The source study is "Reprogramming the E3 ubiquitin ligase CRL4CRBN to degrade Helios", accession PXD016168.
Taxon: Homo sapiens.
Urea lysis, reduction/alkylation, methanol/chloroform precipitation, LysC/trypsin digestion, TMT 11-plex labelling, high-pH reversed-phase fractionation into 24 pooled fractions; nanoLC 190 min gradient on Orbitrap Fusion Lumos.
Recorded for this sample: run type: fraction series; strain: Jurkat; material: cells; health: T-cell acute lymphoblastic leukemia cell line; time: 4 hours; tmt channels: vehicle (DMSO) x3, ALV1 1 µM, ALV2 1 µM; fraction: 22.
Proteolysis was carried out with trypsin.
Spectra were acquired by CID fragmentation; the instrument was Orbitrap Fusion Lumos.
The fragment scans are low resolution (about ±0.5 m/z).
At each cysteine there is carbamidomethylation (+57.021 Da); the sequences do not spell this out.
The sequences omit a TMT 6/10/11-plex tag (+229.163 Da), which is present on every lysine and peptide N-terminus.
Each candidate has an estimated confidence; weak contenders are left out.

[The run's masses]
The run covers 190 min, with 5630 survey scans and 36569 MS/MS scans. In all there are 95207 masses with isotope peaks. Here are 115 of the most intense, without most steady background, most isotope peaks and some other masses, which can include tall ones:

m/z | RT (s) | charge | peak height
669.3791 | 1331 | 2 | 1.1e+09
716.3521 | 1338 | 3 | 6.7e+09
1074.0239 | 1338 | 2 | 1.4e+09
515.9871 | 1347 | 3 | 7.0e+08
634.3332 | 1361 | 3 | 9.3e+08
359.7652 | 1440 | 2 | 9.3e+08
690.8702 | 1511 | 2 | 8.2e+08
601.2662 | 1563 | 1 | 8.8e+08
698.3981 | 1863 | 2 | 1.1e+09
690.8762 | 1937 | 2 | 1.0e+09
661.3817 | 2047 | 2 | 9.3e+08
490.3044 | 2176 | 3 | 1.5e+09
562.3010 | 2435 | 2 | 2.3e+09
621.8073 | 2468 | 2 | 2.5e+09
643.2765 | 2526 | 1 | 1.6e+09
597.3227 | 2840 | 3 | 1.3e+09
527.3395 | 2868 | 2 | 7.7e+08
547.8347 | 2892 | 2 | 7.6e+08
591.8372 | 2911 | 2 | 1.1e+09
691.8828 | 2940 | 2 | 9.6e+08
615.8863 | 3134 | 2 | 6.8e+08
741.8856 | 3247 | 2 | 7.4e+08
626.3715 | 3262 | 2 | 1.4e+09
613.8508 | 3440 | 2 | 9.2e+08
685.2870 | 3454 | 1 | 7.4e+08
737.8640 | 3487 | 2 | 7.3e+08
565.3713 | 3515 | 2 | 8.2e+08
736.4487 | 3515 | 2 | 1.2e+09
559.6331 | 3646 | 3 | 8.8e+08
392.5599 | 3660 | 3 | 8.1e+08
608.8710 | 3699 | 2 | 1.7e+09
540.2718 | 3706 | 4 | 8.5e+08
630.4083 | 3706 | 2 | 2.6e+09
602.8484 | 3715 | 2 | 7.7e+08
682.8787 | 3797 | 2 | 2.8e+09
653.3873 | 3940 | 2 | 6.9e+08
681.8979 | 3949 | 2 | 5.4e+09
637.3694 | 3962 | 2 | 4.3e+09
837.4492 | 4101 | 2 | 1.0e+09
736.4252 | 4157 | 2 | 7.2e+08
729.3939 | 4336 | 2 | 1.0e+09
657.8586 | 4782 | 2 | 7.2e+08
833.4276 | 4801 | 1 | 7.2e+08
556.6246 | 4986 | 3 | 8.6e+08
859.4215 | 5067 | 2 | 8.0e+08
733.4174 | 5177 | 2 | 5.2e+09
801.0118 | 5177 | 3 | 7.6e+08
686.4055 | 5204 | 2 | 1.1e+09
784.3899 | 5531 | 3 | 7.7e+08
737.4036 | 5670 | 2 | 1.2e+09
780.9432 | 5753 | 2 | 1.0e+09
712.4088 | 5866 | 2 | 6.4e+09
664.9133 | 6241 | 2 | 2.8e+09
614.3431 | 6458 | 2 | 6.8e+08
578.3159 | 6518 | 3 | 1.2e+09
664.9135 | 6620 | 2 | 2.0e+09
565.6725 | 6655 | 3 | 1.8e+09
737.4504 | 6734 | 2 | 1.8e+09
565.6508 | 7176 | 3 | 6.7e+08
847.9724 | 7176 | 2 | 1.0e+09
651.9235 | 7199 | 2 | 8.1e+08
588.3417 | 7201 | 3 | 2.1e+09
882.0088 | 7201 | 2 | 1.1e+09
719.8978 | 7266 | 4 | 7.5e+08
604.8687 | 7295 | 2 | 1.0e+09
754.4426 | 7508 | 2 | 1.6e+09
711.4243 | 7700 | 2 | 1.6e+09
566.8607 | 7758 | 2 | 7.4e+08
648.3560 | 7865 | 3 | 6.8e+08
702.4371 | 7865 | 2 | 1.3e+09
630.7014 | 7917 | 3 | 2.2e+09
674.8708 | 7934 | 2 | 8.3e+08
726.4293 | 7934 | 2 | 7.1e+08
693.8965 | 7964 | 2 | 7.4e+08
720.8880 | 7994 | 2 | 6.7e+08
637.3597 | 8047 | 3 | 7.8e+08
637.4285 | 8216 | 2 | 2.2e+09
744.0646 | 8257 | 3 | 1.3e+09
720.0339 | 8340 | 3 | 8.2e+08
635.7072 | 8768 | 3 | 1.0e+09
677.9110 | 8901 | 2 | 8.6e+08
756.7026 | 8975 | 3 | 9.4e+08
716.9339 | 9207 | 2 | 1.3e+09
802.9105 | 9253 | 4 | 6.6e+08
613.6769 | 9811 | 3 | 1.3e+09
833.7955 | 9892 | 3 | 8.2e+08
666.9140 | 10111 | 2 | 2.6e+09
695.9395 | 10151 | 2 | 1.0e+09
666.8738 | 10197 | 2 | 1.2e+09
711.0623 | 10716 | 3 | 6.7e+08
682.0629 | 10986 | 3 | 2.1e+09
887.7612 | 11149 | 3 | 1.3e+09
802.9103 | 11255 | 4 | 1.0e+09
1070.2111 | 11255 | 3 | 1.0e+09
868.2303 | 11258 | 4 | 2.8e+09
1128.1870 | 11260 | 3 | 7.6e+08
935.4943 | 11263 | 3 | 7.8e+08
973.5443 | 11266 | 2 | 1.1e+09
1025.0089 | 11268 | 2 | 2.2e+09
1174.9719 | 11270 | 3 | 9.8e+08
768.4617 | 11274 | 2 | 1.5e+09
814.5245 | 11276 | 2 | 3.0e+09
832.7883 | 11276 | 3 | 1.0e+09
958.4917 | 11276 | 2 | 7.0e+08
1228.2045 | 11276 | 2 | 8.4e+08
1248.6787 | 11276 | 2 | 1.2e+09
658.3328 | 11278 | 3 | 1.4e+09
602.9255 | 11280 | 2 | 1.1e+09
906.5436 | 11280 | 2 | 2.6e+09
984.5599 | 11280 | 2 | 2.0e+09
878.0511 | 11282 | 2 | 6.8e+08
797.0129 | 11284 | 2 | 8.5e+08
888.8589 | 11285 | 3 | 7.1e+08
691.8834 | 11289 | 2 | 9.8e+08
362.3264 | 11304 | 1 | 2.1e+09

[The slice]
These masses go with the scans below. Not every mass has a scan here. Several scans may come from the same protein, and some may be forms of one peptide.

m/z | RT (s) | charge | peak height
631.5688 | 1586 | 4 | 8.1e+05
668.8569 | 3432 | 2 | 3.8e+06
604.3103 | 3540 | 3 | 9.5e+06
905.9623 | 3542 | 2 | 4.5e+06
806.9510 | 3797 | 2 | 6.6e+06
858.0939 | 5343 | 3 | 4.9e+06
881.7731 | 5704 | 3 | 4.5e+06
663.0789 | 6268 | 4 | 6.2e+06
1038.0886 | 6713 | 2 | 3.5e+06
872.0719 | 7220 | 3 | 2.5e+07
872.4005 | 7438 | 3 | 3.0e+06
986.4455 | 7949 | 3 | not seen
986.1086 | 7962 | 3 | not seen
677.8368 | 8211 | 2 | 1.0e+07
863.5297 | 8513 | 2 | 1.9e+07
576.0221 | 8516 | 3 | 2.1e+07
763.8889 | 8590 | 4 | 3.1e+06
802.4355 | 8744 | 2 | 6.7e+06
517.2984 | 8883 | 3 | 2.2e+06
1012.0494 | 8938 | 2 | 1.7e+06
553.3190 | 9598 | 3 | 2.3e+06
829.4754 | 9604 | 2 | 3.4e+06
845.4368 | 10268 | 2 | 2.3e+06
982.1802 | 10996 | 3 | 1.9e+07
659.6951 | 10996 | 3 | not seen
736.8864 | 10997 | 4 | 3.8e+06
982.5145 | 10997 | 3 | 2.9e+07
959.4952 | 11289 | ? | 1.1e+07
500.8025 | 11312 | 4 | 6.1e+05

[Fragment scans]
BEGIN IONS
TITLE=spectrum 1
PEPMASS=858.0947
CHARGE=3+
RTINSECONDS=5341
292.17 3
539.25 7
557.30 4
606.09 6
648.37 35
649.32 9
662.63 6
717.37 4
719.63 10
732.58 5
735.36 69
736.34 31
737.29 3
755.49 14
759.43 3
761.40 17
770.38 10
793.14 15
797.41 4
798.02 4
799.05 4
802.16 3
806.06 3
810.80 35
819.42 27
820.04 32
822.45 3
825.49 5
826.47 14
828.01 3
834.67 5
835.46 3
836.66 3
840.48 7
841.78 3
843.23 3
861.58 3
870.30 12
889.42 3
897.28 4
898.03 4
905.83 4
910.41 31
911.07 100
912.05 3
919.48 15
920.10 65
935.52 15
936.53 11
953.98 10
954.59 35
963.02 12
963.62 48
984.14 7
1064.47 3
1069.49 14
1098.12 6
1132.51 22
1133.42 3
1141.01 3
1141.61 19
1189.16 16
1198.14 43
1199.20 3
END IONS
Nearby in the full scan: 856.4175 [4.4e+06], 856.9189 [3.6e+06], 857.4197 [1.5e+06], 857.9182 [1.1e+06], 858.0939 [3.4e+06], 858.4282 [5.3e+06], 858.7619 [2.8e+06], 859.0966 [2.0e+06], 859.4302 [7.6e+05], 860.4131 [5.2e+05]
Fragment matches: 292.17 is y2, 606.09 is b9^2, 648.37 is y6, 649.32 is y6+i, 662.63 is b10^2, 717.37 is y7-H2O, 719.63 is b11^2, 735.36 is y7, 736.34 is y7+i, 770.38 is b12^2, 810.80 is b13-H2O^2, 819.42 is b13^2, 870.30 is b14^2, 889.42 is b6, 911.07 is y17^2, 919.48 is b15^2, 935.52 is y9, 936.53 is y9+i, 963.02 is b16^2, 1069.49 is b18^2, 1132.51 is b20-H2O^2 or b20-NH3^2
Best candidate: TNHIGHTGYLNTVTVSPDGSLC
Estimated confidence: firm

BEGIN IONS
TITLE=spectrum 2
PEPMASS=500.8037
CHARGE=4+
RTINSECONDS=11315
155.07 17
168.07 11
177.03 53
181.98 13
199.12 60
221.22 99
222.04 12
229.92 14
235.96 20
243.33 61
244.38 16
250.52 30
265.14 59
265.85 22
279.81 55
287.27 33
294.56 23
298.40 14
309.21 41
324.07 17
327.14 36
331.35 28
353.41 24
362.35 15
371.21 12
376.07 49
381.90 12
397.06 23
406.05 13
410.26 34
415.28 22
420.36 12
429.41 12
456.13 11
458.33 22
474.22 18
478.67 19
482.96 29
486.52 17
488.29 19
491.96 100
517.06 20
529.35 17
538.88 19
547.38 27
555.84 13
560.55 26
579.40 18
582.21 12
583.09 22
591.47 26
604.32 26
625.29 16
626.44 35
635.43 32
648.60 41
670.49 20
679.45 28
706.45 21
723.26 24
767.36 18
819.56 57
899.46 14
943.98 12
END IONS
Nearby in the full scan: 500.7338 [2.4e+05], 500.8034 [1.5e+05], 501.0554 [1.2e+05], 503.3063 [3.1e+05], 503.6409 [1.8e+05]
Fragment matches: no ion series assigned
Best candidate: unidentified

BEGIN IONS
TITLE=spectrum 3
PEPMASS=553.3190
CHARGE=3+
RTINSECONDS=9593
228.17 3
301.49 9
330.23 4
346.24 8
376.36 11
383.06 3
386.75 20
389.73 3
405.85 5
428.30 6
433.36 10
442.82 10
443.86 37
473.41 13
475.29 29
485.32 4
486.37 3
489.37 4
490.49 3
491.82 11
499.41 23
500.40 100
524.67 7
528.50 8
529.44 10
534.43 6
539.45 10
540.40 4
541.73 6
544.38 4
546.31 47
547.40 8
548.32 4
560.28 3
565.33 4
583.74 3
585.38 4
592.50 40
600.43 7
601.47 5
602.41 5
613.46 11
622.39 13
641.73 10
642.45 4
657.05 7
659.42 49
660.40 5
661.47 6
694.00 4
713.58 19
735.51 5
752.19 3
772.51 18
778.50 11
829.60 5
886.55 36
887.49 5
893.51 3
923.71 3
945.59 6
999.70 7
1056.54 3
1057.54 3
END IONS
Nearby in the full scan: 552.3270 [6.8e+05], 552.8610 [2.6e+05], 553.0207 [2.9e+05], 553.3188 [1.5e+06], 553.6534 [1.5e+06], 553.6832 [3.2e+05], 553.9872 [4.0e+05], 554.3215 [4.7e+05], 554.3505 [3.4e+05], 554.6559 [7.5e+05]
Fragment matches: 346.24 is y3, 386.75 is y7^2, 443.86 is y8^2 or b6^2, 475.29 is y4, 500.40 is y9^2 or b7^2, 546.31 is y5 or b3, 592.50 is b9^2, 657.05 is b10^2, 659.42 is y6 or b4, 772.51 is y7 or b5, 886.55 is y8 or b6
Best candidate: TTNLINLLAENGR
Estimated confidence: firm

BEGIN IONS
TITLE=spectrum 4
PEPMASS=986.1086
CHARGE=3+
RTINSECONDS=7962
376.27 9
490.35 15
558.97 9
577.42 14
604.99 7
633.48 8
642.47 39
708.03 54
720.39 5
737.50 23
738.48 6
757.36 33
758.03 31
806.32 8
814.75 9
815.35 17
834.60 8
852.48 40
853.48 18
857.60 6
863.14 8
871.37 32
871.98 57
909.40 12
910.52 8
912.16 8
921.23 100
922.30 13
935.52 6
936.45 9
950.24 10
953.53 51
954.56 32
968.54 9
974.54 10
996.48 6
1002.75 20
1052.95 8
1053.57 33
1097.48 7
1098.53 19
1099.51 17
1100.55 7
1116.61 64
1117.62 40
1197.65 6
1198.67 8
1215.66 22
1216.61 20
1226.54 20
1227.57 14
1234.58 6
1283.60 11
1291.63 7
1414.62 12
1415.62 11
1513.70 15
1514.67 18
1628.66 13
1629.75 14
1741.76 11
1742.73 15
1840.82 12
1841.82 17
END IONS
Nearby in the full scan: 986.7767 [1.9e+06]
Fragment matches: 376.27 is y1, 490.35 is y2, 558.97 is y7^2, 577.42 is y3, 642.47 is b10^2, 708.03 is b11^2, 720.39 is y4-NH3, 737.50 is y4, 738.48 is y4+i, 757.36 is b12^2, 814.75 is b13^2, 834.60 is y5-H2O, 852.48 is y5, 853.48 is y5+i, 871.37 is b14^2, 909.40 is b6, 910.52 is b6+i, 912.16 is b15-H2O^2, 921.23 is b15^2, 935.52 is y6-H2O, 936.45 is y6-NH3, 953.53 is y6, 954.56 is y6+i, 968.54 is a7, 996.48 is b7, 1002.75 is b16^2, 1052.95 is b17^2, 1097.48 is b8, 1098.53 is y7-H2O, 1099.51 is y7-H2O+i, 1116.61 is y7, 1117.62 is y7+i, 1197.65 is y8-H2O, 1198.67 is y8-NH3, 1215.66 is y8, 1216.61 is y8+i, 1226.54 is b9, 1227.57 is b9+i, 1283.60 is b10, 1414.62 is b11, 1415.62 is b11+i, 1513.70 is b12, 1628.66 is b13, 1629.75 is b13+i, 1741.76 is b14, 1742.73 is b14+i, 1840.82 is b15
Best candidate: MSGCDESTEGMVDIVYTDCSNK
Estimated confidence: firm

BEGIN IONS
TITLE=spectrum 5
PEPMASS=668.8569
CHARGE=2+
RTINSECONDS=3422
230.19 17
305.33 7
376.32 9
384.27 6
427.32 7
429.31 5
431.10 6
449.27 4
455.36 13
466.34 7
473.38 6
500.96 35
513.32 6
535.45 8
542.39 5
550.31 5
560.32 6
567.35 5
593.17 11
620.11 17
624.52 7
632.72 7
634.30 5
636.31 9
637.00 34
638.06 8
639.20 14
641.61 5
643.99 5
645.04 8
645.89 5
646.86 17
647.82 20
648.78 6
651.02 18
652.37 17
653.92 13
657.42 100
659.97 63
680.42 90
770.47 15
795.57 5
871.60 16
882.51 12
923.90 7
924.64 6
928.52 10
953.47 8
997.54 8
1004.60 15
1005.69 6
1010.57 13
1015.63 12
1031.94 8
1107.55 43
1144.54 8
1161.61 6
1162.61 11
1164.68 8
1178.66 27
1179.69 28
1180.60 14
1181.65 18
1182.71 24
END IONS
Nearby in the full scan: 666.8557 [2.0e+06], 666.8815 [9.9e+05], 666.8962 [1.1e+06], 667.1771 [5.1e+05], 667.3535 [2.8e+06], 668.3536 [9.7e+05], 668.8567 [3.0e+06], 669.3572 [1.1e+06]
Fragment matches: 384.27 is b2, 427.32 is a3, 449.27 is y4-NH3, 455.36 is b3, 466.34 is y4, 542.39 is b4, 550.31 is y5-NH3, 567.35 is y5, 657.42 is b5, 659.97 is precursor-H2O^2, 680.42 is y6, 770.47 is b6, 795.57 is y7, 871.60 is b7, 882.51 is y8, 928.52 is b8, 953.47 is y9, 997.54 is b9-H2O, 1010.57 is y10, 1015.63 is b9, 1162.61 is b10
Best candidate: PGASDLTGSFR
Estimated confidence: firm

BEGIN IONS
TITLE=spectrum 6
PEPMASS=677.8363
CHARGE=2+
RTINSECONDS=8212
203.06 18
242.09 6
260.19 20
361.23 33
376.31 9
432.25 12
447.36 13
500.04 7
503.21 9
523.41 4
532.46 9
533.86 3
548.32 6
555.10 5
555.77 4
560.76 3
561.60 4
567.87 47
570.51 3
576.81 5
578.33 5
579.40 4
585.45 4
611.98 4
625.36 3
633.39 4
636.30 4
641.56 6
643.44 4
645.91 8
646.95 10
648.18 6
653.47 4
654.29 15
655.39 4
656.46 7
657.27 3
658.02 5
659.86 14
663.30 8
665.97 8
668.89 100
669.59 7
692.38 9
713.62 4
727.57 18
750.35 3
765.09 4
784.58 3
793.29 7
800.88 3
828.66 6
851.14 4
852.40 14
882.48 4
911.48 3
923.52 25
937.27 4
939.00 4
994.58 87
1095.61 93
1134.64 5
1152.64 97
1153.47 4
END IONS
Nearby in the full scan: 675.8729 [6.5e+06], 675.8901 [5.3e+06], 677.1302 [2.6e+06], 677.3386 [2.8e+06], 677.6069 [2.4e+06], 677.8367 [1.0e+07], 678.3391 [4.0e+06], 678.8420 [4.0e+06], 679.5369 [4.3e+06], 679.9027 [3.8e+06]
Fragment matches: 203.06 is y2, 242.09 is y3-H2O, 260.19 is y3, 361.23 is y4, 432.25 is y5, 503.21 is y6, 579.40 is b2, 663.30 is y7, 668.89 is precursor-H2O^2, 692.38 is b3, 852.40 is b4, 923.52 is b5, 994.58 is b6, 1095.61 is b7, 1134.64 is b8-H2O, 1152.64 is b8, 1153.47 is b8+i
Best candidate: YWLCAATGPS
Estimated confidence: firm

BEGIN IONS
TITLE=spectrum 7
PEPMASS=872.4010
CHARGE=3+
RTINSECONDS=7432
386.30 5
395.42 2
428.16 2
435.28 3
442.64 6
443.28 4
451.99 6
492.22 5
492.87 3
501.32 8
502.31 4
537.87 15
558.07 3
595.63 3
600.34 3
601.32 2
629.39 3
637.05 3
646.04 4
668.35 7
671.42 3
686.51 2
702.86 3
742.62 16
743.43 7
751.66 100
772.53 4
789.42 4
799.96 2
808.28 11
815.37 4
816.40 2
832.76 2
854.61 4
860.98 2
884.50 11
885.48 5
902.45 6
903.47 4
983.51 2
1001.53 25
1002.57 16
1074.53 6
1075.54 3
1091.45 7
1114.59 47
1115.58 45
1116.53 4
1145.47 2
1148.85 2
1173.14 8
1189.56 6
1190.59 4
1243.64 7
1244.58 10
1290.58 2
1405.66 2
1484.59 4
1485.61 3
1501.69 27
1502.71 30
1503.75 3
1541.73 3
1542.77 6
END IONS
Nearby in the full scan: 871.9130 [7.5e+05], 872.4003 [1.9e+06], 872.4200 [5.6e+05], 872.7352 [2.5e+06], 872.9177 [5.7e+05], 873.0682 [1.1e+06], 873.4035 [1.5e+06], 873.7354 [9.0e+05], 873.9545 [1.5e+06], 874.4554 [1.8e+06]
Fragment matches: 395.42 is y6^2, 435.28 is y3, 537.87 is y9^2, 629.39 is y5, 646.04 is y11^2, 668.35 is b3, 702.86 is y12^2, 742.62 is y13-H2O^2, 751.66 is y13^2, 789.42 is y6, 808.28 is y14^2, 815.37 is b4, 816.40 is b4+i, 884.50 is y7-H2O or b5-H2O, 983.51 is b6-H2O, 1001.53 is b6, 1002.57 is b6+i, 1074.53 is y9, 1075.54 is y9+i, 1114.59 is b7, 1189.56 is y10, 1190.59 is y10+i, 1290.58 is y11, 1501.69 is y13, 1502.71 is y13+i, 1541.73 is b11
Best candidate: DYCFSVIPNTN[Deamidated]GDICGHYPR
Estimated confidence: firm

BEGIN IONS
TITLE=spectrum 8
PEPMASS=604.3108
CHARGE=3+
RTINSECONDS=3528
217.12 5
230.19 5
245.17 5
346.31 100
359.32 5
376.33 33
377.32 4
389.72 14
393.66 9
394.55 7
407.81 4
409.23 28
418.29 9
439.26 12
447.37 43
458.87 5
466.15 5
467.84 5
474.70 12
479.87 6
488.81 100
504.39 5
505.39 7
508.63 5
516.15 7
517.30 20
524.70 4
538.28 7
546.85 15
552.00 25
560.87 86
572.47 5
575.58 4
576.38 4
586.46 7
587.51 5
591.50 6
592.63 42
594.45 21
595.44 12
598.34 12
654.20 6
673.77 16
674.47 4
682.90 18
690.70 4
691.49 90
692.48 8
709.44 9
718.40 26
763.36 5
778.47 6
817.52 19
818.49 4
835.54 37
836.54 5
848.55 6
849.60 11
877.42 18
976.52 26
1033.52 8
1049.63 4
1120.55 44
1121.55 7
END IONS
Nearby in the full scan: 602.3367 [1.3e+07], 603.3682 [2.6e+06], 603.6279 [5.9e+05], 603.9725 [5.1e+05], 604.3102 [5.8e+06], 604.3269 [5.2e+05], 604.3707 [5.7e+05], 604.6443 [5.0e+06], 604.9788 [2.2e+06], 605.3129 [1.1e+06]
Fragment matches: 346.31 is y4^2, 359.32 is y1-NH3, 376.33 is y1, 377.32 is y1+i, 389.72 is y5^2, 418.29 is y6^2, 439.26 is b6^2, 447.37 is y2, 458.87 is y7-H2O^2, 467.84 is y7^2, 479.87 is b7-H2O^2, 488.81 is b7^2, 517.30 is b8^2, 552.00 is b9-H2O^2, 560.87 is b9^2, 576.38 is y3-H2O, 594.45 is y3, 598.34 is precursor-H2O^3, 673.77 is b11-H2O^2, 682.90 is b11^2, 691.49 is y4, 692.48 is y4+i, 709.44 is b12-H2O^2, 718.40 is b12^2, 763.36 is b5, 778.47 is y5, 817.52 is y6-H2O, 835.54 is y6, 836.54 is y6+i, 877.42 is b6, 976.52 is b7, 1033.52 is b8, 1120.55 is b9, 1121.55 is b9+i
Best candidate: DGNSCNVGSPFAK
Estimated confidence: firm

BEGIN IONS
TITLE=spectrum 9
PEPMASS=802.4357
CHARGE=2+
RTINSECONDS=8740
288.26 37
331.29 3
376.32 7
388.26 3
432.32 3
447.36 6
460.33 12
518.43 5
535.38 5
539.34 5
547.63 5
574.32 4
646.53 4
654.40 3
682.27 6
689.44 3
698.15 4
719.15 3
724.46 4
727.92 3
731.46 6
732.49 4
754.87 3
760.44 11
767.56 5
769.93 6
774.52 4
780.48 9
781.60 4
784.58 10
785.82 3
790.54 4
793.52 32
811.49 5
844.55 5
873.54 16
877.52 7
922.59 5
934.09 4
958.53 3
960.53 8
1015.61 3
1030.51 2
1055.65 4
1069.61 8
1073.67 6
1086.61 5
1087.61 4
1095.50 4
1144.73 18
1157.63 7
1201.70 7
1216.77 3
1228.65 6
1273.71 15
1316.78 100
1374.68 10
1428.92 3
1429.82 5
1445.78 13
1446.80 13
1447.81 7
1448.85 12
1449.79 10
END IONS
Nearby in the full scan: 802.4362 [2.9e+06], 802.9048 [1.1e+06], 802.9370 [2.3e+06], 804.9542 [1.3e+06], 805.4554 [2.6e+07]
Fragment matches: 288.26 is y2, 331.29 is b1, 432.32 is a2, 460.33 is b2, 574.32 is b4, 731.46 is y6, 760.44 is b5, 793.52 is precursor-H2O^2, 844.55 is y7, 873.54 is b6, 960.53 is b7, 1055.65 is b8-H2O, 1069.61 is y9-H2O, 1073.67 is b8, 1144.73 is y10, 1201.70 is b9, 1273.71 is y11, 1316.78 is b10, 1429.82 is b11
Best candidate: TEGGWISLQDLR
Estimated confidence: firm

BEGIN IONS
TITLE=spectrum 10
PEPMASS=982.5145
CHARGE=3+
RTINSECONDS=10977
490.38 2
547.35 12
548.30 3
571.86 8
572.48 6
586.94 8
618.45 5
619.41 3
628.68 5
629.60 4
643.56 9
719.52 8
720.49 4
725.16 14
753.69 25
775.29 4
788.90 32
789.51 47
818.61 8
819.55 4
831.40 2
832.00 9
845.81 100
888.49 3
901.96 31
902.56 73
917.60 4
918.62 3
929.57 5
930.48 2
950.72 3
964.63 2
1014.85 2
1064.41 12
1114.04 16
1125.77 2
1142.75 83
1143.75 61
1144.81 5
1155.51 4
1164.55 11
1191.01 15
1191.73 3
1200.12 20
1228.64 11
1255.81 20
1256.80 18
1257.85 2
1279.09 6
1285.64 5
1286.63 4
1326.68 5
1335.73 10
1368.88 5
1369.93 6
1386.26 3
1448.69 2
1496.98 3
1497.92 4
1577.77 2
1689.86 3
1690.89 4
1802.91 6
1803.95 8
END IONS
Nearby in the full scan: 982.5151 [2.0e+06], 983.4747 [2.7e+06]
Fragment matches: 490.38 is y4, 547.35 is y5, 548.30 is y5+i, 572.48 is y11^2, 586.94 is b8^2, 618.45 is y6, 643.56 is b9^2, 719.52 is y7, 720.49 is y7+i, 725.16 is b10^2, 753.69 is b11^2, 788.90 is b12^2, 818.61 is y8, 819.55 is y8+i, 845.81 is b13^2, 901.96 is b14^2, 917.60 is y9, 918.62 is y9+i, 950.72 is b15^2, 1064.41 is b17^2, 1114.04 is b18^2, 1125.77 is y11-H2O, 1143.75 is y11, 1144.81 is y11+i, 1164.55 is b19^2, 1200.12 is b20^2, 1228.64 is b21^2, 1285.64 is b9, 1286.63 is b9+i, 1335.73 is b23^2, 1369.93 is y13, 1386.26 is b24^2, 1448.69 is b10, 1497.92 is y15, 1689.86 is b13, 1802.91 is b14, 1803.95 is b14+i
Best candidate: HPDYDEEGLYGAILPQ[Deamidated]VVTAGTITR
Estimated confidence: good

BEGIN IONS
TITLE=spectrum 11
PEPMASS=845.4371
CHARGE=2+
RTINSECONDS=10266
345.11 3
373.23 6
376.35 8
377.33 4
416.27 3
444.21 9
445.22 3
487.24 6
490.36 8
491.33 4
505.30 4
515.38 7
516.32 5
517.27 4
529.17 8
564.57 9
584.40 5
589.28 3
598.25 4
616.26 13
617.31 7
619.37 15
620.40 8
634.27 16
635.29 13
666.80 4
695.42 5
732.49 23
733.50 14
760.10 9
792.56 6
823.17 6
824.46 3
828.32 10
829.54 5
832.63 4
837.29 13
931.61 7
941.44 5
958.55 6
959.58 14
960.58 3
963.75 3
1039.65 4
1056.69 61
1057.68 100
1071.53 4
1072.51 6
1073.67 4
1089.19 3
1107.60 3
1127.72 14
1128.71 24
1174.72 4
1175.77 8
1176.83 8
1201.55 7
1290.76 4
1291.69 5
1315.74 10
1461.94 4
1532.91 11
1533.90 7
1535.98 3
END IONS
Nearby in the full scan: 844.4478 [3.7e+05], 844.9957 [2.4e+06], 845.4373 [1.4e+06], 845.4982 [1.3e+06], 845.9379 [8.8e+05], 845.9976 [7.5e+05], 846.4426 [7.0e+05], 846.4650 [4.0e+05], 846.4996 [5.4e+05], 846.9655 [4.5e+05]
Fragment matches: 490.36 is y4, 619.37 is y5, 620.40 is y5+i, 732.49 is b5 or y6, 1071.53 is b8
Best candidate: FNPSGEPLELDSR
Estimated confidence: tentative

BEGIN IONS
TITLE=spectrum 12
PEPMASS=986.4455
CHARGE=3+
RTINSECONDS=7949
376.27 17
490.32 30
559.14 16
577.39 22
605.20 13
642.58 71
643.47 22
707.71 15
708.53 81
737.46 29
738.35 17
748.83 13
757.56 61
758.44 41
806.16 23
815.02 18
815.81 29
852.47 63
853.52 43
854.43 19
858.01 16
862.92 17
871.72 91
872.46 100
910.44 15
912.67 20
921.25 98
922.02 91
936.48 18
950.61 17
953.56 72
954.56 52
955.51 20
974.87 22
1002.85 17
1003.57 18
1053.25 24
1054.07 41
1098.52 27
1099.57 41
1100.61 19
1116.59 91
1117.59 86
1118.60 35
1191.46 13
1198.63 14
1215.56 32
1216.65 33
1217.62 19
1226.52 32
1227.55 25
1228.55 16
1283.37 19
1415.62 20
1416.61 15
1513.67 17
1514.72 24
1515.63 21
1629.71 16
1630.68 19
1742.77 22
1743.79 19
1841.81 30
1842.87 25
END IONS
Fragment matches: 376.27 is y1, 490.32 is y2, 577.39 is y3, 707.71 is b11^2, 737.46 is y4, 738.35 is y4+i, 757.56 is b12^2, 806.16 is b13-H2O^2, 815.02 is b13^2, 852.47 is y5, 853.52 is y5+i, 871.72 is b14^2, 921.25 is b15^2, 936.48 is y6-NH3, 953.56 is y6, 954.56 is y6+i, 1002.85 is b16^2, 1053.25 is b17^2, 1098.52 is y7-H2O, 1099.57 is y7-NH3, 1100.61 is y7-NH3+i, 1116.59 is y7, 1198.63 is y8-NH3, 1215.56 is y8, 1226.52 is b9, 1227.55 is b9+i, 1513.67 is b12
Best candidate: MSGCDESTEGMVDIVYTDCSNK via the M+1 peak
Estimated confidence: firm

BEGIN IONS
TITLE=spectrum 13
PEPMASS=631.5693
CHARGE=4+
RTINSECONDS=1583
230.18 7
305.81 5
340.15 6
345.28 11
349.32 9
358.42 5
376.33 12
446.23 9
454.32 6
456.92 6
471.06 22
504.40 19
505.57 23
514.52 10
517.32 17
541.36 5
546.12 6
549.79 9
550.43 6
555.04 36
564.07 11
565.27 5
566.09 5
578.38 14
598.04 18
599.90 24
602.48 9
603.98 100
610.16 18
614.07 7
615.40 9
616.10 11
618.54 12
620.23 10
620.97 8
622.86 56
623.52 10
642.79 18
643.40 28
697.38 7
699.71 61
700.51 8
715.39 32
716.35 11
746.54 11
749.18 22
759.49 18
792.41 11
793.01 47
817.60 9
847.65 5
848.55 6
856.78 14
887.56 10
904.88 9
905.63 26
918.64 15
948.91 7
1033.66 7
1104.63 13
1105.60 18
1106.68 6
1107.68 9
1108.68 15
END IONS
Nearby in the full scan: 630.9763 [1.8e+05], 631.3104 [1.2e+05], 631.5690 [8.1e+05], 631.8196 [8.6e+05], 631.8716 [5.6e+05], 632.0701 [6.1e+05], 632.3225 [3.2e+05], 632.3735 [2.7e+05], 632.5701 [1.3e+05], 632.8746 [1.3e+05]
Fragment matches: 358.42 is b5^2, 454.32 is b2, 471.06 is b7^2, 514.52 is b8^2, 541.36 is b3, 549.79 is y9^2, 564.07 is b9^2, 603.98 is y15^3, 620.23 is b10^2, 642.79 is y10^2, 697.38 is b5-H2O, 699.71 is y11^2, 715.39 is b5, 716.35 is b5+i, 749.18 is y12^2, 792.41 is y13^2, 847.65 is y14-H2O^2, 848.55 is b13^2, 856.78 is y14^2, 904.88 is y15^2, 1108.68 is b18-H2O^2 or b9-H2O
Best candidate: SHSSSPQSVLWNRPQPSEDR
Estimated confidence: firm

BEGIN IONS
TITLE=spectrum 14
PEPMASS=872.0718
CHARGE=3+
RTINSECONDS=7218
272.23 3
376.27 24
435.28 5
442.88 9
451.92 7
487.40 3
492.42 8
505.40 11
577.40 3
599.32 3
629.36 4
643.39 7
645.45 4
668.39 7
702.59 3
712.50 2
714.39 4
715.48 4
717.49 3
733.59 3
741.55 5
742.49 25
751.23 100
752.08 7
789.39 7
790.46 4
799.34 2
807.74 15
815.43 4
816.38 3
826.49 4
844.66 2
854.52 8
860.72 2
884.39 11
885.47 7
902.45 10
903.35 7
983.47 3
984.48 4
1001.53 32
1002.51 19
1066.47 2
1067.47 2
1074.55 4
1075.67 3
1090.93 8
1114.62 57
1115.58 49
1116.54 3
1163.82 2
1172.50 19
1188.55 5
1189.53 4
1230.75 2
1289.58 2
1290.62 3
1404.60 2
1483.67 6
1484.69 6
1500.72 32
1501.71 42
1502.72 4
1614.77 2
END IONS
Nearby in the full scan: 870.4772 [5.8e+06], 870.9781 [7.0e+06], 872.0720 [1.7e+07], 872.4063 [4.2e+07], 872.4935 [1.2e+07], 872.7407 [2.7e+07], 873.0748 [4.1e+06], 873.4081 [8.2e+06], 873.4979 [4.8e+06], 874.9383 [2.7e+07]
Against scan 7, the neutral mass is about 0.99 Da lighter. Shared peaks include scan 7's b6, b7, y3, y5, y6, y9, y12^2 and y13^2.
Fragment matches: 272.23 is y2, 435.28 is y3, 442.88 is y7-H2O^2 or b5-H2O^2, 492.42 is b6-H2O^2, 629.36 is y5, 645.45 is y11^2, 668.39 is b3, 702.59 is y12^2, 751.23 is y13^2, 789.39 is y6, 807.74 is y14^2, 815.43 is b4, 816.38 is b4+i, 884.39 is b5-H2O or y7-H2O, 902.45 is y7 or b5, 983.47 is b6-H2O, 1001.53 is b6, 1002.51 is b6+i, 1074.55 is y9, 1075.67 is y9+i, 1114.62 is b7, 1115.58 is b7+i, 1172.50 is b18^2, 1188.55 is y10, 1189.53 is y10+i, 1289.58 is y11, 1483.67 is y13-NH3, 1484.69 is y13-NH3+i, 1500.72 is y13
Best candidate: DYCFSVIPNTNGDICGHYPR
Estimated confidence: firm

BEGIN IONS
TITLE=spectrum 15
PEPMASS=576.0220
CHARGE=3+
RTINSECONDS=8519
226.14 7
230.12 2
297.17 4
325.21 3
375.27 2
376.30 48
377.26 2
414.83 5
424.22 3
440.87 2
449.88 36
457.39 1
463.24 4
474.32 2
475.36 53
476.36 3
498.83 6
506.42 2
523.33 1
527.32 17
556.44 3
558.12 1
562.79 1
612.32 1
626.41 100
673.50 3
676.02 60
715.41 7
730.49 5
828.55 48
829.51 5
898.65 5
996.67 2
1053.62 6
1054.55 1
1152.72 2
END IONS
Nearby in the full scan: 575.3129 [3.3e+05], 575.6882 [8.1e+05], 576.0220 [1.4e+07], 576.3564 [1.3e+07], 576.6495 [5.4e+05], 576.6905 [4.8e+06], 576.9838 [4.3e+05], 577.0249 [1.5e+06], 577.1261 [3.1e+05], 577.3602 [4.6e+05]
Fragment matches: 376.30 is y1, 377.26 is y1+i, 414.83 is b6^2, 449.88 is y7^2, 463.24 is b7^2, 475.36 is y2, 476.36 is y2+i, 498.83 is b8^2, 527.32 is b9^2, 626.41 is b11^2, 673.50 is y4, 676.02 is b12^2, 715.41 is b5, 730.49 is y5, 828.55 is b6, 829.51 is b6+i, 898.65 is y7, 996.67 is b8, 1053.62 is b9, 1054.55 is b9+i, 1152.72 is b10
Best candidate: DGDVVLPAGVVVK
Estimated confidence: firm

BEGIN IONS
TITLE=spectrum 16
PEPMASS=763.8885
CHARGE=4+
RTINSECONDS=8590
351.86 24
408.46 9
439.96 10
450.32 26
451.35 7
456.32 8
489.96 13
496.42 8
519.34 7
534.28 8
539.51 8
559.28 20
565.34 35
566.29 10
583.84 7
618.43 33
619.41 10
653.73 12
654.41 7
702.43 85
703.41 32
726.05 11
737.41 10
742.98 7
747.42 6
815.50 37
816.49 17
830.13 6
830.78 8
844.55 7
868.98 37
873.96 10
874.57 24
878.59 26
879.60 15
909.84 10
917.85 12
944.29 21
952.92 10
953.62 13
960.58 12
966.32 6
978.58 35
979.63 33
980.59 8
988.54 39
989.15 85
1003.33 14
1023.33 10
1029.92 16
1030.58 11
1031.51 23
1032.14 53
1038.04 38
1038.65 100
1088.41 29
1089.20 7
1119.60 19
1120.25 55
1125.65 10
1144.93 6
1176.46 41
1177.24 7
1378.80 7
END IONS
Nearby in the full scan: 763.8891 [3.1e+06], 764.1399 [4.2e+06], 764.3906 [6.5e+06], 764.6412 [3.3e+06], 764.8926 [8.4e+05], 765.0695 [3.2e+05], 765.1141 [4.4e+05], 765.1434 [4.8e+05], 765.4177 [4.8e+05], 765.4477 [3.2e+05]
Fragment matches: 351.86 is y5^2, 408.46 is y6^2, 439.96 is b6^2, 450.32 is y3, 451.35 is y3+i, 489.96 is y7^2, 496.42 is b7^2, 519.34 is b3, 539.51 is y8^2, 559.28 is y14^3, 565.34 is y4, 566.29 is y4+i, 618.43 is b4, 619.41 is b4+i, 702.43 is y5, 703.41 is y5+i, 726.05 is y19^3, 747.42 is b5-H2O, 815.50 is y6, 873.96 is b14^2, 878.59 is b6, 879.60 is b6+i, 909.84 is b15^2, 917.85 is b23^3, 944.29 is b16-H2O^2, 952.92 is b16^2, 960.58 is y7-H2O or b24^3, 978.58 is y7, 988.54 is b17^2, 1003.33 is y17^2, 1030.58 is b8-H2O, 1031.51 is y18^2, 1038.04 is b18^2, 1088.41 is y19^2, 1119.60 is b19^2, 1144.93 is y20^2, 1176.46 is b20^2, 1378.80 is b11
Best candidate: DSSVFILGNTDRPDASAVYLHDFQR
Estimated confidence: firm

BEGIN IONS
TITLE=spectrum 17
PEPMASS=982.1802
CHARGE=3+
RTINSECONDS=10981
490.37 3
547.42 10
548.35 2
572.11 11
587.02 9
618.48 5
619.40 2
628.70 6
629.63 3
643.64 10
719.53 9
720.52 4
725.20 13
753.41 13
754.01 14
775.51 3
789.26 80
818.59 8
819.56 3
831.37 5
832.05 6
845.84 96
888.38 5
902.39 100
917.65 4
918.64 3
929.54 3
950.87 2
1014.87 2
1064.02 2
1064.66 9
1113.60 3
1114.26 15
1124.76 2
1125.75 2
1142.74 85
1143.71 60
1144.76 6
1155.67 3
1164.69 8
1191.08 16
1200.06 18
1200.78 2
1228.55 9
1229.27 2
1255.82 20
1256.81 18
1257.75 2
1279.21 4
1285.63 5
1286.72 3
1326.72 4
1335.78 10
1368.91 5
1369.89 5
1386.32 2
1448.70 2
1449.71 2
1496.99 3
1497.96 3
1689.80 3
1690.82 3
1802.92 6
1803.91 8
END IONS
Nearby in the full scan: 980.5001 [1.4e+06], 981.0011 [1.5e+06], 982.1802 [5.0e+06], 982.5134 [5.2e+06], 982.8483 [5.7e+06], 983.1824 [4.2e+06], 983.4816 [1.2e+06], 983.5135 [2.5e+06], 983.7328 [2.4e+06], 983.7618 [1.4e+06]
Relative to scan 10, the neutral mass is about 1.00 Da lighter. Recurring here: scan 10's b21^2, y4, y5, y6, y7, y8, y9 and y11^2.
Fragment matches: 490.37 is y4, 547.42 is y5, 548.35 is y5+i, 572.11 is y11^2, 587.02 is b8^2, 618.48 is y6, 619.40 is y6+i, 628.70 is y12^2, 643.64 is b9^2, 719.53 is y7, 725.20 is b10^2, 753.41 is b11^2, 789.26 is b12^2, 818.59 is y8, 819.56 is y8+i, 845.84 is b13^2, 902.39 is b14^2, 917.65 is y9, 918.64 is y9+i, 1064.02 is b17^2, 1113.60 is b18^2, 1124.76 is y11-H2O, 1142.74 is y11, 1143.71 is y11+i, 1191.08 is b20-H2O^2 or b20-NH3^2, 1200.06 is b20^2, 1228.55 is b21^2, 1255.82 is y12, 1256.81 is y12+i, 1285.63 is b9, 1286.72 is b9+i, 1368.91 is y13, 1369.89 is y13+i, 1448.70 is b10, 1449.71 is b10+i, 1496.99 is y15, 1497.96 is y15+i, 1689.80 is b13, 1690.82 is b13+i, 1802.92 is b14, 1803.91 is b14+i
Best candidate: HPDYDEEGLYGAILPQVVTAGTITR
Estimated confidence: firm

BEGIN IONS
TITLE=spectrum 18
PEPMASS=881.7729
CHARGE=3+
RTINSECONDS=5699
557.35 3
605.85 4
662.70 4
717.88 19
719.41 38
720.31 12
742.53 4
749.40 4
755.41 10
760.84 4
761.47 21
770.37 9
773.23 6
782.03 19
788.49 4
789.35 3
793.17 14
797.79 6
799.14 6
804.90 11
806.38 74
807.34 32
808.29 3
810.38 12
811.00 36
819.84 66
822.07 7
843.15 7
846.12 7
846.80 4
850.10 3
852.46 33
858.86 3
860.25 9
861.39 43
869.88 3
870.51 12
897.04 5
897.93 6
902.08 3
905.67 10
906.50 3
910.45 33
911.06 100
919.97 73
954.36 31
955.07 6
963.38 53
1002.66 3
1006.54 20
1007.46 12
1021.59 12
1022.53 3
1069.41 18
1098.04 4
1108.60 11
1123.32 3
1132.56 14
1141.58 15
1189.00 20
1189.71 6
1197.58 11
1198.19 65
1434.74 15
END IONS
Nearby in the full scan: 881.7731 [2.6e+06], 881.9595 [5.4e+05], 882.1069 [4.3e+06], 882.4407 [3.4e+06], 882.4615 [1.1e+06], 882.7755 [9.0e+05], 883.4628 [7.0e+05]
Compared with scan 1, the neutral mass is about 71.03 Da heavier. The peaks in common include that scan's b9^2, b12^2, b13^2, b15^2, b16^2 and b18^2. Shifted by that mass: that scan's y6 to 719.41 (y7 here), y7 to 806.38 (y8 here), y9 to 1006.54 (y10 here).
Fragment matches: 605.85 is b9^2, 719.41 is y7, 720.31 is y7+i, 770.37 is b12^2, 788.49 is y8-H2O, 806.38 is y8, 807.34 is y8+i, 819.84 is b13^2, 852.46 is b22^3, 905.67 is y9, 906.50 is y9+i, 919.97 is b15^2, 963.38 is b16^2, 1002.66 is b17-H2O^2, 1006.54 is y10, 1007.46 is y10+i, 1069.41 is b18^2, 1132.56 is b20-H2O^2 or b20-NH3^2, 1197.58 is b21^2
Best candidate: TNHIGHTGYLNTVTVSPDGSLCA
Estimated confidence: good

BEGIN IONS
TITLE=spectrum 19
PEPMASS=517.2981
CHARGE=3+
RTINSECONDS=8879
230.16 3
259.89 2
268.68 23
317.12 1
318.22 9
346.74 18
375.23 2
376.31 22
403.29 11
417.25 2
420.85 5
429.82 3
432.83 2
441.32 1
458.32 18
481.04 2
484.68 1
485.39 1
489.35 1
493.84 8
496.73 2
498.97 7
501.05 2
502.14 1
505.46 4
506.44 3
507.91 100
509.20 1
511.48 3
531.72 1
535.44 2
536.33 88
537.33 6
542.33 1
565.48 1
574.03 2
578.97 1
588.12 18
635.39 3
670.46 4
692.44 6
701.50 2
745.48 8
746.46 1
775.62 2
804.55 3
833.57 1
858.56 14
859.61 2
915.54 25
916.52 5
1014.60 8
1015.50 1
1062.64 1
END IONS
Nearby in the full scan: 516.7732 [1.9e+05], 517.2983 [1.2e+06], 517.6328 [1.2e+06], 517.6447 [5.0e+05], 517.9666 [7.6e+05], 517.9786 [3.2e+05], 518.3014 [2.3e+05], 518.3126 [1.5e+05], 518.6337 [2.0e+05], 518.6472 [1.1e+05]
Fragment matches: 268.68 is y2^2, 318.22 is y3^2, 346.74 is y4^2, 376.31 is y1, 403.29 is y5^2, 420.85 is b5-H2O^2, 429.82 is b5^2, 458.32 is b6^2, 498.97 is b7-H2O^2, 507.91 is b7^2, 536.33 is y2, 537.33 is y2+i, 588.12 is b8^2, 635.39 is y3, 692.44 is y4, 745.48 is b4, 746.46 is b4+i, 858.56 is b5, 859.61 is b5+i, 915.54 is b6, 916.52 is b6+i, 1014.60 is b7, 1015.50 is b7+i
Best candidate: LWN[Deamidated]TLGVCK
Estimated confidence: good

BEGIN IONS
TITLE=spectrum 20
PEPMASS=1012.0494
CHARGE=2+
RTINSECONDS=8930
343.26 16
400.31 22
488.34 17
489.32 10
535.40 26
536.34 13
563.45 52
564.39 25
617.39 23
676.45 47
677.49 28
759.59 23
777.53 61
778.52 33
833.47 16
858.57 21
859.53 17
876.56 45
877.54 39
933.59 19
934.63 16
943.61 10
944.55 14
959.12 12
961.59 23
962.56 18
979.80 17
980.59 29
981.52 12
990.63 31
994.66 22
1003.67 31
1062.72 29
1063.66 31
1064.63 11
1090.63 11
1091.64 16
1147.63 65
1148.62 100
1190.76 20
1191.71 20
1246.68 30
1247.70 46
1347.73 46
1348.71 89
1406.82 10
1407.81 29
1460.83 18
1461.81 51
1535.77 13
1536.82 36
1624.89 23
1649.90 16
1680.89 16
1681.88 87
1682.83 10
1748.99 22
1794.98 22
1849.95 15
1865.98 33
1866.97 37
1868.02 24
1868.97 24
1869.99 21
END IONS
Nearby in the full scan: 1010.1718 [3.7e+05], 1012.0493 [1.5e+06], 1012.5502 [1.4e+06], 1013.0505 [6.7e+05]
Fragment matches: 343.26 is b1, 400.31 is b2, 488.34 is y4, 535.40 is a3, 563.45 is b3, 564.39 is b3+i, 617.39 is y5, 676.45 is b4, 759.59 is b5-H2O, 777.53 is b5, 778.52 is b5+i, 833.47 is y7, 858.57 is b6-H2O, 876.56 is b6, 933.59 is b7, 943.61 is y8-H2O, 944.55 is y8-NH3, 961.59 is y8, 1062.72 is b8, 1090.63 is y9, 1147.63 is y10, 1190.76 is b9, 1246.68 is y11, 1347.73 is y12, 1406.82 is b11, 1460.83 is y13, 1535.77 is b12, 1680.89 is y15
Best candidate: LGYLTVGEQSEELVTR
Estimated confidence: firm

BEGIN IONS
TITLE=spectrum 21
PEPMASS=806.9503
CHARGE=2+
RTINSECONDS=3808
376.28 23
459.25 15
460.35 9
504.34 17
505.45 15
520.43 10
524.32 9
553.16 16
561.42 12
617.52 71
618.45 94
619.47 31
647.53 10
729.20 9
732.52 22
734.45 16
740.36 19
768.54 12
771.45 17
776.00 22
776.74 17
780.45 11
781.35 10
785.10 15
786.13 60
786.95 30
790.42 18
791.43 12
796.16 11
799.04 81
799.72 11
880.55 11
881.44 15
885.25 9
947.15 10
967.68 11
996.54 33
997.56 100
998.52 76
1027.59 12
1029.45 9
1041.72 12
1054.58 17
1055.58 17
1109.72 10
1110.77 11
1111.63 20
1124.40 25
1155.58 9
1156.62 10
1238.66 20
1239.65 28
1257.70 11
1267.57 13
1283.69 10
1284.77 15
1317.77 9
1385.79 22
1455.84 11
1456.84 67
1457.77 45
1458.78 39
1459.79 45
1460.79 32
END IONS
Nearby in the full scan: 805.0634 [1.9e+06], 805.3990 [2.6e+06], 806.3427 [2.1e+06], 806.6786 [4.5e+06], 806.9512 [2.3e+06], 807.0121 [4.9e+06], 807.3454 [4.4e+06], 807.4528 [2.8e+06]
Fragment matches: 376.28 is y1, 459.25 is b2, 504.34 is y2, 617.52 is y3, 647.53 is b4, 732.52 is y4, 734.45 is b5, 881.44 is b6, 996.54 is b7, 1109.72 is b8
Best candidate: TQTSSFDIQK
Estimated confidence: good

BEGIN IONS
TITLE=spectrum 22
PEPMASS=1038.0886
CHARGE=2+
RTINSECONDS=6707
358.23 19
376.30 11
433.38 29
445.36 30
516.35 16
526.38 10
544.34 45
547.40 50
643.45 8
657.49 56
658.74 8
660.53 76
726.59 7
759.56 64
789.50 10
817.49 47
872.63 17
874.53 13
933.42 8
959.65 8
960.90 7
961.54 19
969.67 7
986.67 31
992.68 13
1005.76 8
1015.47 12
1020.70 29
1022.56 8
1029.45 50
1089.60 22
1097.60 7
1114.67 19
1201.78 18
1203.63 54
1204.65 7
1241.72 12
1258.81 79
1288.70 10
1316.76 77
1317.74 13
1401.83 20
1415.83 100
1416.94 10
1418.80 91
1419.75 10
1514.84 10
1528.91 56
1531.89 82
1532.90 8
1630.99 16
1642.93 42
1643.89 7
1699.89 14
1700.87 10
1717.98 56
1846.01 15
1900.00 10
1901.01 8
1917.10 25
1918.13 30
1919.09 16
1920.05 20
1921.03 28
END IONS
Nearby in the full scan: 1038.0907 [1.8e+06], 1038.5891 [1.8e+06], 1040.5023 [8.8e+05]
Fragment matches: 358.23 is b1, 376.30 is y1, 433.38 is y2, 445.36 is b2, 516.35 is a3, 526.38 is b3-H2O, 544.34 is b3, 547.40 is y3, 643.45 is y4-NH3, 657.49 is b4, 660.53 is y4, 759.56 is y5, 789.50 is a5, 817.49 is b5, 872.63 is y6, 874.53 is b6, 961.54 is b7, 969.67 is y7-NH3, 986.67 is y7, 1029.45 is precursor-H2O^2, 1089.60 is b8, 1097.60 is y8-NH3, 1114.67 is y8, 1201.78 is y9, 1203.63 is b9, 1204.65 is b9+i, 1241.72 is y10-NH3, 1258.81 is y10, 1288.70 is a10, 1316.76 is b10, 1317.74 is b10+i, 1401.83 is y11-NH3, 1415.83 is b11, 1416.94 is b11+i, 1418.80 is y11, 1419.75 is y11+i, 1514.84 is y12-NH3, 1528.91 is b12, 1531.89 is y12, 1532.90 is y12+i, 1630.99 is y13, 1642.93 is b13, 1643.89 is b13+i, 1699.89 is b14, 1700.87 is b14+i, 1717.98 is y14
Best candidate: QSVLCGSQNIVLNGK
Estimated confidence: firm

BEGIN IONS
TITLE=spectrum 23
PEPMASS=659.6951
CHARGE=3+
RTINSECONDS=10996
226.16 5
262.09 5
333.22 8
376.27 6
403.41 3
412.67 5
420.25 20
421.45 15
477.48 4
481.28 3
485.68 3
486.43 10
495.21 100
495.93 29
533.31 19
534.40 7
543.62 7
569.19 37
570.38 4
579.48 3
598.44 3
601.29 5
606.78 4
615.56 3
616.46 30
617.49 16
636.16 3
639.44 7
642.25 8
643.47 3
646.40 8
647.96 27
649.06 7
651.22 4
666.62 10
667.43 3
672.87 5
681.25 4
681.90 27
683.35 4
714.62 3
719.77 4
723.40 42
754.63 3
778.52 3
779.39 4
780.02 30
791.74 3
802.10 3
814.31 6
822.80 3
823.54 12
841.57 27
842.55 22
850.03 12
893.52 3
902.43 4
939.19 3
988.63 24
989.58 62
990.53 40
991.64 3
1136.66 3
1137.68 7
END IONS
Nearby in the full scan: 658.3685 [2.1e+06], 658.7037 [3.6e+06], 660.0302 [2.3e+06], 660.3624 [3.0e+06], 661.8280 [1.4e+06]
Fragment matches: 333.22 is y3, 420.25 is y4, 486.43 is y9-H2O^2, 495.21 is y9^2, 533.31 is y5, 569.19 is y10^2, 598.44 is b4-H2O, 616.46 is b4, 617.49 is b4+i, 646.40 is y6, 666.62 is b10^2, 823.54 is b6-H2O, 841.57 is b6, 988.63 is b7, 989.58 is y9, 990.53 is y9+i, 1136.66 is y10
Best candidate: IATTPQFPDMILSASR
Estimated confidence: firm

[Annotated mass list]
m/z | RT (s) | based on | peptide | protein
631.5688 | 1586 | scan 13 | SHSSSPQSVLWNRPQPSEDR | MTMR14
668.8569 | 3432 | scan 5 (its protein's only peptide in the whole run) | PGASDLTGSFR | DPM1 (rests on one peptide)
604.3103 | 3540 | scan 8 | DGNSCNVGSPFAK | POLG
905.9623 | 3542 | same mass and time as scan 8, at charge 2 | DGNSCNVGSPFAK | POLG
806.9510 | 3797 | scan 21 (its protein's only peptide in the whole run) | TQTSSFDIQK | CHD9 (rests on one peptide)
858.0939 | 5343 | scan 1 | TNHIGHTGYLNTVTVSPDGSLC | RACK1
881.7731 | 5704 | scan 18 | TNHIGHTGYLNTVTVSPDGSLCA | RACK1
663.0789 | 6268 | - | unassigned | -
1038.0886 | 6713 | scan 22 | QSVLCGSQNIVLNGK | DCTN5
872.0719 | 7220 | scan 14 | DYCFSVIPNTNGDICGHYPR | MTMR14
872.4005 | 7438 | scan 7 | DYCFSVIPNTN[Deamidated]GDICGHYPR | MTMR14
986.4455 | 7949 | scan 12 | MSGCDESTEGMVDIVYTDCSNK via the M+1 peak | PRR14L
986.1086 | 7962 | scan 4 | MSGCDESTEGMVDIVYTDCSNK | PRR14L
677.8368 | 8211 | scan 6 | YWLCAATGPS | RACK1
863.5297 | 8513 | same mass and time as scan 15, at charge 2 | DGDVVLPAGVVVK | SNIP1
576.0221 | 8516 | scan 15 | DGDVVLPAGVVVK | SNIP1
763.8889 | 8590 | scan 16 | DSSVFILGNTDRPDASAVYLHDFQR | PLCG2
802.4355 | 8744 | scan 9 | TEGGWISLQDLR | POLG
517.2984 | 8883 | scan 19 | LWN[Deamidated]TLGVCK | RACK1
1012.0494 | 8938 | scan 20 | LGYLTVGEQSEELVTR | PRR14L
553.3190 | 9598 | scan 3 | TTNLINLLAENGR | ATP5PO
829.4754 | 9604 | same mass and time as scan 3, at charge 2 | TTNLINLLAENGR | ATP5PO
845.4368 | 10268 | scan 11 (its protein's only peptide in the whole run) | FNPSGEPLELDSR (uncertain) | CCNQ, if the peptide is right (rests on one peptide)
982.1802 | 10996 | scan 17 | HPDYDEEGLYGAILPQVVTAGTITR | POLG
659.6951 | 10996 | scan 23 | IATTPQFPDMILSASR | RACK1
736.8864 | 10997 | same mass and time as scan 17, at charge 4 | HPDYDEEGLYGAILPQVVTAGTITR | POLG
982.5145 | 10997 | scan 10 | HPDYDEEGLYGAILPQ[Deamidated]VVTAGTITR | POLG
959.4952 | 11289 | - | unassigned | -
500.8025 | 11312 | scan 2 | unassigned | -

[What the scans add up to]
- Scans 1, 6, 18, 19 and 23: 5 peptides of Small ribosomal subunit protein RACK1 (RACK1, P63244). These scans cover residues 21-36, 131-139, 186-208 and 246-255 of its 317 residues.
- Scans 4, 12 and 20: 2 peptides of Protein PRR14L (PRR14L, Q5THK1). These scans cover residues 1042-1063 and 1346-1361 of its 2151 residues.
- Scans 7, 13 and 14: 2 peptides of Phosphatidylinositol-3,5-bisphosphate 3-phosphatase MTMR14 (MTMR14, Q8NCE2). These scans cover residues 68-87 and 481-500 of its 650 residues.
- Scans 8, 9, 10 and 17: 3 peptides of DNA polymerase subunit gamma-1 (POLG, P54098). These scans cover residues 756-768, 828-852 and 1015-1026 of its 1239 residues.